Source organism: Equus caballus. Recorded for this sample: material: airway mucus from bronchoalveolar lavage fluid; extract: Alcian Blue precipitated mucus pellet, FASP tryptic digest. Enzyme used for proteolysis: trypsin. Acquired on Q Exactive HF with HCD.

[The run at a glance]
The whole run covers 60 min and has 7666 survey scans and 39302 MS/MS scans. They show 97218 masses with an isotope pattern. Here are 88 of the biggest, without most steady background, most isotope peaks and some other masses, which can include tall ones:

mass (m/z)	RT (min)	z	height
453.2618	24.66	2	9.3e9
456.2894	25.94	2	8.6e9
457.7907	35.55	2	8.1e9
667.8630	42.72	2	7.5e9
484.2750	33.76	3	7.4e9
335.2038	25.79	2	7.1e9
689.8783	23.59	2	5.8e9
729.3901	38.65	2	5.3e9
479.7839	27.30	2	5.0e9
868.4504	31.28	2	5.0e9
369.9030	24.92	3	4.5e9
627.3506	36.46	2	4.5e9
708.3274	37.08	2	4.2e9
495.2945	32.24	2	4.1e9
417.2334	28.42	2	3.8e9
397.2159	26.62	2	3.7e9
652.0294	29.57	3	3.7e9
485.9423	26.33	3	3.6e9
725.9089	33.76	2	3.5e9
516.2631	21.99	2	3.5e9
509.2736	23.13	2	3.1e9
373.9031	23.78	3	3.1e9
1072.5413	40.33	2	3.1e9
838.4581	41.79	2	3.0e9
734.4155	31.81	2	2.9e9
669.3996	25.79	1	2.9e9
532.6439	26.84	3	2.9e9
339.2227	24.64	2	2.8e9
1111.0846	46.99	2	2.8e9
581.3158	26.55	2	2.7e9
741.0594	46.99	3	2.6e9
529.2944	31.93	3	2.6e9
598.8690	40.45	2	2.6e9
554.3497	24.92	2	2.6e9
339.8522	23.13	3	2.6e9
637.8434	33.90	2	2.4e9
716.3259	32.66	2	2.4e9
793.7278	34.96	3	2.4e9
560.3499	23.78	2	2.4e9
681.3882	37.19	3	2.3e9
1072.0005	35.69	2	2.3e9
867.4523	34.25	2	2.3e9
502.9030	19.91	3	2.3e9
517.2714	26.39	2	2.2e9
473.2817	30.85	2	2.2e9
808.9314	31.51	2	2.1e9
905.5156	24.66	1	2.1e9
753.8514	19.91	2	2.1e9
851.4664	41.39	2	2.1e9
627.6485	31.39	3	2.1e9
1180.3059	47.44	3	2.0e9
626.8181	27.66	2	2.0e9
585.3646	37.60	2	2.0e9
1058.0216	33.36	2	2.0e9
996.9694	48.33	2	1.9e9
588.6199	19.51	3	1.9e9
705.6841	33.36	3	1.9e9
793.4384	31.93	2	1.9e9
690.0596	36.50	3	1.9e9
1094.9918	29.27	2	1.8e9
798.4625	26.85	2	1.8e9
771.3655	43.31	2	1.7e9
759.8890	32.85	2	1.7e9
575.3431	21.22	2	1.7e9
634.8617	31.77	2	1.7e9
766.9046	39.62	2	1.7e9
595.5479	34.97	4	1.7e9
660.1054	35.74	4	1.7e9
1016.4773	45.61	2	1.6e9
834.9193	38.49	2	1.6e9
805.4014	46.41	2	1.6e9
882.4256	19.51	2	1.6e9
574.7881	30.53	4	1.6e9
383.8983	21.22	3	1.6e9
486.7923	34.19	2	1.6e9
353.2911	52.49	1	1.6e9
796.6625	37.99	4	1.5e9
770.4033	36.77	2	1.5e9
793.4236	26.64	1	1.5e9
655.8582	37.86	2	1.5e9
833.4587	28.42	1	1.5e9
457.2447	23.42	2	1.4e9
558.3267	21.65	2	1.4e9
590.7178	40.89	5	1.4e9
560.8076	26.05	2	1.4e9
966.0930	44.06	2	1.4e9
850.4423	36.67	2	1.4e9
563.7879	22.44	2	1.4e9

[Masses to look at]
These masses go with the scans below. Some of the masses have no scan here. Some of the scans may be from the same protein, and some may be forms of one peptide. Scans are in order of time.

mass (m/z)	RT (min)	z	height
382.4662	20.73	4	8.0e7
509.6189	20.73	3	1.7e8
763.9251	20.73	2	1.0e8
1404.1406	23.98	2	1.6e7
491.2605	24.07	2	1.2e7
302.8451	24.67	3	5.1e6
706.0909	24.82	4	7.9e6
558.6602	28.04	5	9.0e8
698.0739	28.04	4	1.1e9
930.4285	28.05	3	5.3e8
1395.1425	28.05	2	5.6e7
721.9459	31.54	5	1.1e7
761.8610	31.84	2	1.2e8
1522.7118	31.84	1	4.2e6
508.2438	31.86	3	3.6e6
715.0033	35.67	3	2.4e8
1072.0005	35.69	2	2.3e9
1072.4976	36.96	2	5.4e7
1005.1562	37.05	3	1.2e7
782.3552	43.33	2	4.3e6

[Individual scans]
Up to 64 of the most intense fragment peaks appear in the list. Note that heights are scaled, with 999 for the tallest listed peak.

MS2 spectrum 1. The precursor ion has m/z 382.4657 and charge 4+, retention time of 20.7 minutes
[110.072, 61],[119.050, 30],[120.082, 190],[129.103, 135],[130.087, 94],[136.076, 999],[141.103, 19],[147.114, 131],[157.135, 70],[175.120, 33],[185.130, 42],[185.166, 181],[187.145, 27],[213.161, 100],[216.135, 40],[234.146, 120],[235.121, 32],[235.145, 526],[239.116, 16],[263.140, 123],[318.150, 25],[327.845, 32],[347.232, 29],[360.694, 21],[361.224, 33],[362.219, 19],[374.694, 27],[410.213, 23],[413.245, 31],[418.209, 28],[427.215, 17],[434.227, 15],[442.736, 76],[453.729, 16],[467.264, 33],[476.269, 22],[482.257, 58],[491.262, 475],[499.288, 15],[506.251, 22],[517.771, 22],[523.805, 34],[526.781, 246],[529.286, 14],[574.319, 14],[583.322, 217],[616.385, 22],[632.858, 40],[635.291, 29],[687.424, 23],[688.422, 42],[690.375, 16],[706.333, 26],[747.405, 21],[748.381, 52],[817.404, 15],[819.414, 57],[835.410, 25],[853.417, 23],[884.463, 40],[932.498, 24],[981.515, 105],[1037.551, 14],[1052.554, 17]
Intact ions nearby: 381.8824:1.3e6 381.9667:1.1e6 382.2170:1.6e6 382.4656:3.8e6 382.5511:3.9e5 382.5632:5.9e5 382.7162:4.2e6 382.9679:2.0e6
Matched peaks:
110.072 imm. H
129.103 y1-H2O
130.087 y1-NH3
136.076 imm. Y
147.114 y1
157.135 internal LA-CO
185.130 internal LA
185.166 internal VL-CO
213.161 internal VL
216.135 y2-H2O
234.146 y2
235.121 internal PH
235.145 a2
263.140 b2
327.845 y8+++
347.232 y3
442.736 y7++
476.269 y4
482.257 y8-H2O++
491.262 y8++
506.251 internal PHRD
526.781 y9++
574.319 y10-H2O++
583.322 y10++
632.858 y11++
635.291 internal PHRDE
747.405 y6
748.381 internal PHRDEL
884.463 y7
981.515 y8
1052.554 y9
ID: VYVLAPHRDELSK, secure

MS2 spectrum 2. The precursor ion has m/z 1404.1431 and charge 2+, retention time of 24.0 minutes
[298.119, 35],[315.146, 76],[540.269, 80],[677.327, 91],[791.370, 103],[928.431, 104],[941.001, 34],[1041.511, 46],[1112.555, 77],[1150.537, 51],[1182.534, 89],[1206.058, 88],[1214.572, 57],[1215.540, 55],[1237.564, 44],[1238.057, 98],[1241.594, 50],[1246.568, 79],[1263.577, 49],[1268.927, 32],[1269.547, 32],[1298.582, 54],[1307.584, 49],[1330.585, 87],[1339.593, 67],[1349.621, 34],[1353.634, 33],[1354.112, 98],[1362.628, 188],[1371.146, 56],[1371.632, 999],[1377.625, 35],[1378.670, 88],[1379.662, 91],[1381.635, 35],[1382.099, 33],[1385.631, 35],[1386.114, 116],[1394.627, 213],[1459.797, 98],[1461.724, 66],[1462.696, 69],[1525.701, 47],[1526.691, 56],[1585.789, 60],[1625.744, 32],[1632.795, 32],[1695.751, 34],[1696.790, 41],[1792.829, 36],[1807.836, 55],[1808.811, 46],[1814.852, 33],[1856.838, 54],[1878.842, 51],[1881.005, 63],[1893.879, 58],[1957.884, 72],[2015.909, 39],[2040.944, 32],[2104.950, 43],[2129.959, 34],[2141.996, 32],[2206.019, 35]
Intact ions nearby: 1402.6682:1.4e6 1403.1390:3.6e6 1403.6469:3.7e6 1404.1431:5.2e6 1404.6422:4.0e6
Matched peaks:
298.119 b2-NH3
315.146 b2
540.269 y4
677.327 y5
791.370 y6
928.431 y7
1041.511 y8
1112.555 y9
1241.594 y10
1394.627 p-NH3++
1525.701 y12
ID: WQQGTTFTC(cam)AVM(ox)HEALHNHYTEK isolated at M+2, favoured; else WQQ(deam)GTTFTC(cam)AVM(ox)HEALHNHYTEK isolated at M+1, outside chance
The 1 Da shift has two readings: isotope or deamidation.

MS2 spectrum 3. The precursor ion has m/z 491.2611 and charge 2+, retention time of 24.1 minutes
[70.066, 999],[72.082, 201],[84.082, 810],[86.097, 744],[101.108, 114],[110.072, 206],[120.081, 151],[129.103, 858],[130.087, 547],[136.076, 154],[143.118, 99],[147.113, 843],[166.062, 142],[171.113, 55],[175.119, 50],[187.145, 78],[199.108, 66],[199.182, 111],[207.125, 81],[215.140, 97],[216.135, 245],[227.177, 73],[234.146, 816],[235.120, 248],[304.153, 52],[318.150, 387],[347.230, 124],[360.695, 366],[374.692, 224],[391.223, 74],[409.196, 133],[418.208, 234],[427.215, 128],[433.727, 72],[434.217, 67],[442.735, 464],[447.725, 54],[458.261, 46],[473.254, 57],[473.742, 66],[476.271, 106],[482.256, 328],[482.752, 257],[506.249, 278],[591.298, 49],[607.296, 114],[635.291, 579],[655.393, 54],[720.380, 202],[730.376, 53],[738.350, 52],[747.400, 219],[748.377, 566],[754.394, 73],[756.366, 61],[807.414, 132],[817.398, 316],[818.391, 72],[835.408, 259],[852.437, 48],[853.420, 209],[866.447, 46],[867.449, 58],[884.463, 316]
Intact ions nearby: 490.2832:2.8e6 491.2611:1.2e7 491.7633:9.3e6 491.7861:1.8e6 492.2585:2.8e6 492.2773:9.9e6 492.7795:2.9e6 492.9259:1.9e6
Against scan 1, the neutral mass is about 545.33 Da lighter. Recurring here: that scan's y1, y2, y3, y4, y6, y7 and y7++.
Matched peaks:
70.066 imm. P
84.082 imm. K-NH3
86.097 imm. L/I
101.108 imm. K
110.072 imm. H
129.103 y1-H2O
130.087 y1-NH3
147.113 y1
207.125 a2
216.135 y2-H2O
234.146 y2
235.120 b2
318.150 b5++
347.230 y3
374.692 b6++
391.223 b3
409.196 internal HRD
418.208 b7++
433.727 y7-H2O++
434.217 y7-NH3++
442.735 y7++
458.261 y4-H2O
476.271 y4
482.256 p-H2O++
482.752 p-NH3++
506.249 b4
591.298 y5
607.296 a5
635.291 b5
720.380 a6
747.400 y6
748.377 b6
807.414 a7
817.398 b7-H2O
835.408 b7
866.447 y7-H2O
884.463 y7
ID: PHRDELSK, secure

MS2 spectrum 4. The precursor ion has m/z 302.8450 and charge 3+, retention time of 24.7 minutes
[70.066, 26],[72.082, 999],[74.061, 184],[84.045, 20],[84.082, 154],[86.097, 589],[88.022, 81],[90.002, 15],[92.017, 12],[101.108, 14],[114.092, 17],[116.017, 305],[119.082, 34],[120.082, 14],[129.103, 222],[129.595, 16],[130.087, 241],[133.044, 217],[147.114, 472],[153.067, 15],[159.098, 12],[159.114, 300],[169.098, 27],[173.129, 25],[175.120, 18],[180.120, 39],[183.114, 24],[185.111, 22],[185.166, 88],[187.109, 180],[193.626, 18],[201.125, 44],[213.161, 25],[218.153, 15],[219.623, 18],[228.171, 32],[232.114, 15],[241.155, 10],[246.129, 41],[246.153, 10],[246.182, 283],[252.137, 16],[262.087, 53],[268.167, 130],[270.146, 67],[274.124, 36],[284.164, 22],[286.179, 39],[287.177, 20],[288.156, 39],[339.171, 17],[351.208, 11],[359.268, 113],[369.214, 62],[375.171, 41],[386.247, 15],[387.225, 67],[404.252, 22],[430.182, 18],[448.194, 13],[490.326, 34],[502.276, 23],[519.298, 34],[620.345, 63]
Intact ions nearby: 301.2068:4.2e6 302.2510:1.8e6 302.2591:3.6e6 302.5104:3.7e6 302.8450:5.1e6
Matched peaks:
72.082 imm. V
74.061 y1++
84.082 imm. K-NH3
86.097 imm. L/I
101.108 imm. K
129.103 y1-H2O
130.087 y1-NH3
133.044 imm. C(cam)
147.114 y1
159.114 a2
169.098 b2-H2O
173.129 internal VT-CO
183.114 internal VT-H2O
185.166 internal LV-CO
187.109 b2
201.125 internal VT
213.161 internal LV
228.171 y2-H2O
246.129 internal C(cam)L-CO
246.182 y2
262.087 internal TC(cam)
268.167 b3-H2O
270.146 internal SVT-H2O
274.124 internal C(cam)L
286.179 b3
288.156 internal SVT
351.208 y6-H2O++
359.268 y3
369.214 b4-H2O
375.171 internal TC(cam)L
387.225 b4
502.276 y4-NH3
519.298 y4
620.345 y5
ID: VSVTC(cam)LVK isolated at M+1, secure

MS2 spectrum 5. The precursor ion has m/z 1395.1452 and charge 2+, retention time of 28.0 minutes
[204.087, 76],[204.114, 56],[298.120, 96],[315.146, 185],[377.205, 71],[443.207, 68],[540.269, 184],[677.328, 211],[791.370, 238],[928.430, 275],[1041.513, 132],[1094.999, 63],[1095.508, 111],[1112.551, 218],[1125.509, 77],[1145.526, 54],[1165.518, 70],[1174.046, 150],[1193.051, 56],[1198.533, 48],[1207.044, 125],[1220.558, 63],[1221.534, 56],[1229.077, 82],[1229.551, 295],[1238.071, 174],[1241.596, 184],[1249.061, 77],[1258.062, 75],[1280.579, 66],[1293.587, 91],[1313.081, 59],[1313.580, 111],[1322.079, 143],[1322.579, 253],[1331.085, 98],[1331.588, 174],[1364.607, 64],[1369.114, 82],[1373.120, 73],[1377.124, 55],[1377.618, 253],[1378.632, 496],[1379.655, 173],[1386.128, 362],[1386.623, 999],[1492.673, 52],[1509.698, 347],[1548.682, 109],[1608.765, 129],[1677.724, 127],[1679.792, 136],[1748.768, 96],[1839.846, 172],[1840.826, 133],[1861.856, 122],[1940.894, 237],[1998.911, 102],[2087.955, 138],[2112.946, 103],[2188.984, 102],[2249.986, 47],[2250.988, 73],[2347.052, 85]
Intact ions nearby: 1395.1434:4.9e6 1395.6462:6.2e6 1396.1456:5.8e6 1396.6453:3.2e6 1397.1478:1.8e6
Matched peaks:
298.120 b2-NH3
315.146 b2
377.205 y3
443.207 b3
540.269 y4
677.328 y5
791.370 y6
928.430 y7
1041.513 y8
1094.999 y18++
1095.508 y18++ M+1
1112.551 y9
1125.509 b19++
1145.526 y19++
1165.518 y20-NH3++
1174.046 y20++
1198.533 b20-NH3++
1207.044 b20++
1229.077 y21-H2O++
1229.551 y21-NH3++
1238.071 y21++
1241.596 y10
1249.061 b21-NH3++
1280.579 b11
1293.587 y22-NH3++
1313.081 b22-H2O++
1313.580 b22-NH3++
1322.079 b22++
1322.579 b22++ M+1
1386.128 p-H2O++
1386.623 p-NH3++
1492.673 y12-NH3
1509.698 y12
1548.682 b13
1608.765 y13
1677.724 b14
1679.792 y14
1748.768 b15
1839.846 y15
1861.856 b16
1940.894 y16
1998.911 b17
2087.955 y17
2112.946 b18
2188.984 y18
2249.986 b19
2250.988 b19 M+1
2347.052 y20
ID: WQQGTTFTC(cam)AVMHEALHNHYTEK, secure

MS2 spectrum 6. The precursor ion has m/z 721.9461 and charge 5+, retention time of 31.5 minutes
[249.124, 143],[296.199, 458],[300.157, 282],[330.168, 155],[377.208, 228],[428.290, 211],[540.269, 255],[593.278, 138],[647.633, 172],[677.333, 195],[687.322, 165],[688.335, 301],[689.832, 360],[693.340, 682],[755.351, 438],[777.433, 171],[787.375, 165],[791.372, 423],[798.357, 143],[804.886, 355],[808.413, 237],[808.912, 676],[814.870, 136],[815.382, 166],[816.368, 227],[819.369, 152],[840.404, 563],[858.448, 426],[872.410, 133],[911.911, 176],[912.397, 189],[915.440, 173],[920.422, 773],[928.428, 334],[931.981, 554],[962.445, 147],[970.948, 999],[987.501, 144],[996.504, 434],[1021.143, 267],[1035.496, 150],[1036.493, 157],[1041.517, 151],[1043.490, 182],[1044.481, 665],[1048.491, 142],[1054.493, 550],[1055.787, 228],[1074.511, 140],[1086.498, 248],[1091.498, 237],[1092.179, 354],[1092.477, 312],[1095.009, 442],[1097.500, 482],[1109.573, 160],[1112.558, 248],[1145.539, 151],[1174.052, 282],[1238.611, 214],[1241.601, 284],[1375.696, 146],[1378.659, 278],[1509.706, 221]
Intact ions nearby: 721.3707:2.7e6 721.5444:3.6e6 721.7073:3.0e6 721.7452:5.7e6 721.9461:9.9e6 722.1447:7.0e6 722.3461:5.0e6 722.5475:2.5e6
Matched peaks:
249.124 internal TF
296.199 b3-H2O
330.168 y5-H2O++
377.208 y3
540.269 y4
647.633 y16+++
677.333 y5
689.832 y11++
755.351 y12++
791.372 y6
804.886 y13++
840.404 y14++
911.911 y15-NH3++
920.422 y15++
928.428 y7
962.445 y16-NH3++
970.948 y16++
1041.517 y8
1044.481 y17++
1054.493 y26+++
1086.498 y18-NH3++
1095.009 y18++
1097.500 y27+++
1112.558 y9
1145.539 y19++
1174.052 y20++
1241.601 y10
1378.659 y11
1509.706 y12
ID: LTVETN(deam)RWQQGTTFTC(cam)AVMHEALHNHYTEK isolated at M+2, uncertain; else LTVETNRWQQGTTFTC(cam)AVMHEALHNHYTEK isolated at M+3, outside chance; else LTVETNRWQQ(deam)GTTFTC(cam)AVMHEALHNHYTEK isolated at M+2, outside chance; else LTVETNRWQ(deam)QGTTFTC(cam)AVMHEALHNHYTEK isolated at M+2, outside chance
The 1 Da shift has two readings: isotope or deamidation.

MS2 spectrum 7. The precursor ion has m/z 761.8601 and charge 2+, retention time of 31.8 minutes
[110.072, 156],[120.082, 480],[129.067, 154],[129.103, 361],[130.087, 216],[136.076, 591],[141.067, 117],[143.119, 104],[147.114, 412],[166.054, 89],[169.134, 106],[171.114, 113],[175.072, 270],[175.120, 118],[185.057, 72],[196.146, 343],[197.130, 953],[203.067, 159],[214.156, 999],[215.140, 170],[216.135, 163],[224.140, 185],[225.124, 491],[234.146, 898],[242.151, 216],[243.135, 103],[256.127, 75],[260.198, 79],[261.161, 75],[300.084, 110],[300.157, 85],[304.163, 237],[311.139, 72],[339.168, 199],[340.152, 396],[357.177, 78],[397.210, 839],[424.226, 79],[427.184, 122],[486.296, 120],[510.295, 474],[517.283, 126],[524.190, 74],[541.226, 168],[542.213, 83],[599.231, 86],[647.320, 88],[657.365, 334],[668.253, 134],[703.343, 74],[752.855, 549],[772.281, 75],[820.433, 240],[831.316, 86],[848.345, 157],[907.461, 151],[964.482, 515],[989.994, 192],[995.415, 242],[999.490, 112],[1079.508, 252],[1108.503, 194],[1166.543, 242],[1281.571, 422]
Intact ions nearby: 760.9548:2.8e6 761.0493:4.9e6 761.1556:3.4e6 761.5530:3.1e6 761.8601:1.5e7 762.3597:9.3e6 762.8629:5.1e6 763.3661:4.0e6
Matched peaks:
120.082 imm. F
129.103 y1-H2O
130.087 y1-NH3
136.076 imm. Y
147.114 y1
175.072 internal DS-CO
185.057 internal DS-H2O
203.067 internal DS
214.156 a2
216.135 y2-H2O
224.140 b2-H2O
225.124 b2-NH3
234.146 y2
242.151 b2
261.161 internal FL
311.139 internal YF
339.168 b3-H2O
340.152 b3-NH3
357.177 b3
397.210 y3
424.226 internal YFL
427.184 b4-NH3
510.295 y4
541.226 b5-H2O
542.213 b5-NH3
599.231 b6-NH3
657.365 y5
752.855 p-H2O++
820.433 y6
848.345 b8-H2O
907.461 y7
964.482 y8
995.415 b9-H2O
1079.508 y9
1108.503 b10-H2O
1166.543 y10
1281.571 y11
ID: QLDSDGSYFLYSK, secure

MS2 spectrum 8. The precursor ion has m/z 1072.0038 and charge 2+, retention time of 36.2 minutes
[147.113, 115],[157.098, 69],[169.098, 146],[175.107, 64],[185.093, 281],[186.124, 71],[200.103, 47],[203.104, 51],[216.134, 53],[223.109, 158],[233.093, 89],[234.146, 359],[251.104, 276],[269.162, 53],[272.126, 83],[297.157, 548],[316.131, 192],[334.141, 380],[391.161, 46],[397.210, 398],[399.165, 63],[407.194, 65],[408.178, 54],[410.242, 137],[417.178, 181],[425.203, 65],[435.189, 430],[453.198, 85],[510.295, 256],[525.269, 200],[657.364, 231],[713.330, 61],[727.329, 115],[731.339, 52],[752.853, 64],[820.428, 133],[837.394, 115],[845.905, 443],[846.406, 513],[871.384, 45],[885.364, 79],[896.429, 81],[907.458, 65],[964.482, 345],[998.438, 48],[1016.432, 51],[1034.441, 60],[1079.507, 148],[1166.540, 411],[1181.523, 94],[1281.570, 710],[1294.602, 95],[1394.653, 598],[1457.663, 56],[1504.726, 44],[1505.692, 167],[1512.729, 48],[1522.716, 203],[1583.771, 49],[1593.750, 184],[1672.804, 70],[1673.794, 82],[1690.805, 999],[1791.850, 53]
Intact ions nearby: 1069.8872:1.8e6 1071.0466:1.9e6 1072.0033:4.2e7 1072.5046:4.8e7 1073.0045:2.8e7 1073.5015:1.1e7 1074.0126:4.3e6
Relative to scan 7, this peptide measures about 620.29 Da heavier. The peaks in common include scan 7's y4, y5, y6, y7, y8, y9, y10 and y11.
Matched peaks:
147.113 y1
169.098 internal PA
175.107 internal TT-CO
185.093 internal TT-H2O
200.103 internal AQ
203.104 internal TT
216.134 y2-H2O
223.109 a2
233.093 b2-H2O
234.146 y2
251.104 b2
297.157 internal PAQ
334.141 b3-H2O
397.210 y3
410.242 internal PAQL
425.203 a4
435.189 b4-H2O
453.198 b4
510.295 y4
525.269 internal PAQLD
657.364 y5
731.339 b7-H2O
752.853 y13-H2O++
820.428 y6
837.394 y15-NH3++
845.905 y15++
846.406 y15++ M+1
896.429 y16++
907.458 y7
964.482 y8
1079.507 y9
1166.540 y10
1281.570 y11
1394.653 y12
1505.692 y13-NH3
1522.716 y13
1593.750 y14
1672.804 y15-H2O
1673.794 y15-H2O M+1
1690.805 y15
1791.850 y16
ID: YSTTPAQLDSDGSYFLYSK, secure

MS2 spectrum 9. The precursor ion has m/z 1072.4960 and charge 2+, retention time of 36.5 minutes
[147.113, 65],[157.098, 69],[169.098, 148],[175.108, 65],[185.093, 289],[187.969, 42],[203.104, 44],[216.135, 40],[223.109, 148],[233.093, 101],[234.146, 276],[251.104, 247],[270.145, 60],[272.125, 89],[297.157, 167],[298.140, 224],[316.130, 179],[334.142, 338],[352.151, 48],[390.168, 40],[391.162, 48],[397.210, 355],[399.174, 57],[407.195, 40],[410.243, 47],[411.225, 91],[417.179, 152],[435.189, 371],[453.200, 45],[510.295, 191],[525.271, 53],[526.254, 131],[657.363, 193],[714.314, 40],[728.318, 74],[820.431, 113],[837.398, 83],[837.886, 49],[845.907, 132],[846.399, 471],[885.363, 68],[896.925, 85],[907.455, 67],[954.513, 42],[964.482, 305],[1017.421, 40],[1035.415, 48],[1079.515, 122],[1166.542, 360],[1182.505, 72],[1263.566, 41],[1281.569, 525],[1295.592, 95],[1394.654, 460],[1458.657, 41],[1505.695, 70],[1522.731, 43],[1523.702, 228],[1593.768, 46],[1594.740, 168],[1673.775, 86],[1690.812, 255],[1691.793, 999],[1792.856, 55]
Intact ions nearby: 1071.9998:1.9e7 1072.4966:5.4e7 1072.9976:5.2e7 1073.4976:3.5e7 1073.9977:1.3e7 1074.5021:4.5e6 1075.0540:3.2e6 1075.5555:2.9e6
Against scan 8, the neutral mass is about 0.98 Da heavier. Shared peaks include that scan's y5, y6, y7, y8, y9, y10, y11 and y12. Shifted by that mass, divided by the ion's charge: that scan's y13 to 1523.702, y14 to 1594.740, y15 to 1691.793, y15++ to 846.399, y16++ to 896.925.
Matched peaks:
147.113 y1
169.098 internal PA
175.108 internal TT-CO
185.093 internal TT-H2O
203.104 internal TT
216.135 y2-H2O
223.109 a2
233.093 b2-H2O
234.146 y2
251.104 b2
270.145 internal TPA
298.140 internal PAQ(deam)
334.142 b3-H2O
352.151 b3
397.210 y3
411.225 internal PAQ(deam)L
435.189 b4-H2O
453.200 b4
510.295 y4
526.254 internal PAQ(deam)LD
657.363 y5
820.431 y6
837.398 y15-H2O++
837.886 y15-NH3++
846.399 y15++
896.925 y16++
907.455 y7
964.482 y8
1079.515 y9
1166.542 y10
1263.566 y11-H2O
1281.569 y11
1394.654 y12
1505.695 y13-H2O
1523.702 y13
1594.740 y14
1673.775 y15-H2O
1691.793 y15
ID: YSTTPAQ(deam)LDSDGSYFLYSK, secure

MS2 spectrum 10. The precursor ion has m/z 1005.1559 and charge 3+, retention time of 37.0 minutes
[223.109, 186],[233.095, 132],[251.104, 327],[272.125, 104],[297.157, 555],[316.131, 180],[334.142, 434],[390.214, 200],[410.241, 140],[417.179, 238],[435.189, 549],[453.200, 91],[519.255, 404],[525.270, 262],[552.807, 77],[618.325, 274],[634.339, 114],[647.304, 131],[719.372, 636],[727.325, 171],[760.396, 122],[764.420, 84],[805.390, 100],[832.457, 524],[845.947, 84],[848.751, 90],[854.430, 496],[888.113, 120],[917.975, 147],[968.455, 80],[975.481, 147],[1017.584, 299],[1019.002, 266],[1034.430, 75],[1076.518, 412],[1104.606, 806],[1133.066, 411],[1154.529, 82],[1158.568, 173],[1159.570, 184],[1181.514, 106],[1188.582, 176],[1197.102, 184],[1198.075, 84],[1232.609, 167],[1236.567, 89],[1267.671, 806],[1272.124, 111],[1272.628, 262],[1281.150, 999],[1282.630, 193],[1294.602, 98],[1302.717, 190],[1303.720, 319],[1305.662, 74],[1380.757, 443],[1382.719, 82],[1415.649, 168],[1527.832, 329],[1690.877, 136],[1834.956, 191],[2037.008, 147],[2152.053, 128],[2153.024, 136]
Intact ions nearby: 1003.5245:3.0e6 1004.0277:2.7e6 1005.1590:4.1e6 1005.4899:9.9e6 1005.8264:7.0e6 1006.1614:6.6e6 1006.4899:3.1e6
Against scan 8, the neutral mass is about 870.45 Da heavier. The peaks in common include that scan's b2 and b4. Moved by the same mass: that scan's y1 to 1017.584 (y8 here), y2 to 1104.606 (y9 here), y3 to 1267.671 (y10 here), y4 to 1380.757 (y11 here), y5 to 1527.832 (y12 here).
Matched peaks:
223.109 a2
233.095 b2-H2O
251.104 b2
297.157 internal PAQ
334.142 b3-H2O
390.214 y3
410.241 internal PAQL
435.189 b4-H2O
453.200 b4
519.255 y4
525.270 internal PAQLD
552.807 y9++
618.325 y5
634.339 y10++
719.372 y6
764.420 y12++
832.457 y7
845.947 y13++
888.113 y23+++
917.975 y15++
975.481 y16++
1017.584 y8
1019.002 y17++
1076.518 y18++
1104.606 y9
1133.066 y19++
1188.582 y20-NH3++
1197.102 y20++
1232.609 y21++
1267.671 y10
1272.124 y22-H2O++
1272.628 y22-NH3++
1281.150 y22++
1380.757 y11
1527.832 y12
1690.877 y13
1834.956 y15
2037.008 y17
2152.053 y18
ID: YSTTPAQLDSDGSYFLYSK(cam)LTVETNR, probable

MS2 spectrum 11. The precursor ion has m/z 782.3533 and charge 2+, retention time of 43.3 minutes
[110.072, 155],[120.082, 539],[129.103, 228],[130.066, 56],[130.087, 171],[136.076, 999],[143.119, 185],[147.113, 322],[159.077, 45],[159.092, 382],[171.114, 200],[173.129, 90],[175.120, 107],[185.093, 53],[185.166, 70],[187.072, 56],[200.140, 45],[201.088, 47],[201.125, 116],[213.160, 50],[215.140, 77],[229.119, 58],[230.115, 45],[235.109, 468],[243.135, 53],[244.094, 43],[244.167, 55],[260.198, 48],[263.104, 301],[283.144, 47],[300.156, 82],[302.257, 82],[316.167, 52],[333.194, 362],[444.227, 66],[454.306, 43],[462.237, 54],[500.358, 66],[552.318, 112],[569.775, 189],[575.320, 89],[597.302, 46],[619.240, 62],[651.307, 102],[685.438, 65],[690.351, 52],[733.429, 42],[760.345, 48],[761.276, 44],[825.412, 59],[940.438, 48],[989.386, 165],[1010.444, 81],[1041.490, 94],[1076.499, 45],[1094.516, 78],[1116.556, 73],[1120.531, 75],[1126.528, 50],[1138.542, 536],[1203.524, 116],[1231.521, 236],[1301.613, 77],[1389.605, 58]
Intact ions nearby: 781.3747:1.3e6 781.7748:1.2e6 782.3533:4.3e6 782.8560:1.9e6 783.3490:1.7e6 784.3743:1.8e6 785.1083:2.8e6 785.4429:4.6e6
Matched peaks:
120.082 imm. F
129.103 y1-H2O
130.087 y1-NH3
136.076 imm. Y
147.113 y1
159.092 imm. W
201.125 internal ID-CO
215.140 internal IE-CO
229.119 internal ID
235.109 a2
243.135 internal IE
263.104 b2
316.167 y2-NH3
333.194 y2
444.227 y3-H2O
462.237 y3
569.775 y9++
575.320 y4
651.307 y10++
690.351 y5
761.276 b6
940.438 y7
989.386 b8
1041.490 y8
1120.531 y9-H2O
1138.542 y9
1203.524 a10
1231.521 b10
1301.613 y10
ID: DFYPTDIDIEWK and a sodium ion in place of a proton (+21.982 Da), position not fixed by the fragments, probable

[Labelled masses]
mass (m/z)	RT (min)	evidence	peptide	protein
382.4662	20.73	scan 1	VYVLAPHRDELSK	IGHM
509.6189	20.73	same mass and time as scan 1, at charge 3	VYVLAPHRDELSK	IGHM
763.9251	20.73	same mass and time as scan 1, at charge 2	VYVLAPHRDELSK	IGHM
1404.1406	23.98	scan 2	WQQGTTFTC(cam)AVM(ox)HEALHNHYTEK isolated at M+2 (uncertain)	IGHM
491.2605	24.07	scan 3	PHRDELSK	IGHM
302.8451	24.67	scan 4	VSVTC(cam)LVK isolated at M+1	IGHM
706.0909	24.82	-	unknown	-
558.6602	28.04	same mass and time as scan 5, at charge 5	WQQGTTFTC(cam)AVMHEALHNHYTEK	IGHM
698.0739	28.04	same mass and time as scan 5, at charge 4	WQQGTTFTC(cam)AVMHEALHNHYTEK	IGHM
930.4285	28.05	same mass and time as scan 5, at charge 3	WQQGTTFTC(cam)AVMHEALHNHYTEK	IGHM
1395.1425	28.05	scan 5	WQQGTTFTC(cam)AVMHEALHNHYTEK	IGHM
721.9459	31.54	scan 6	LTVETN(deam)RWQQGTTFTC(cam)AVMHEALHNHYTEK isolated at M+2 (uncertain)	IGHM
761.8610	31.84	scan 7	QLDSDGSYFLYSK	IGHM
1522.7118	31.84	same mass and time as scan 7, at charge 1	QLDSDGSYFLYSK	IGHM
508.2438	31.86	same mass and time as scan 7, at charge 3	QLDSDGSYFLYSK	IGHM
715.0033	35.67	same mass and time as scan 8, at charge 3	YSTTPAQLDSDGSYFLYSK	IGHM
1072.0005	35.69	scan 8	YSTTPAQLDSDGSYFLYSK	IGHM
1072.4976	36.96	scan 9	YSTTPAQ(deam)LDSDGSYFLYSK	IGHM
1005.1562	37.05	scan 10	YSTTPAQLDSDGSYFLYSK(cam)LTVETNR	IGHM
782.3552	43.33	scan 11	DFYPTDIDIEWK with a sodium ion in place of a proton (+21.982 Da); the site is not settled	IGHM

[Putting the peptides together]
- Scans 1, 2, 3, 4, 5, 6, 7, 8, 9, 10 and 11: 9 peptides of Immunoglobulin heavy constant mu (IGHM, A0A5F5PLA4). These scans cover residues 355-367, 370-389 and 400-448 of its 525 residues.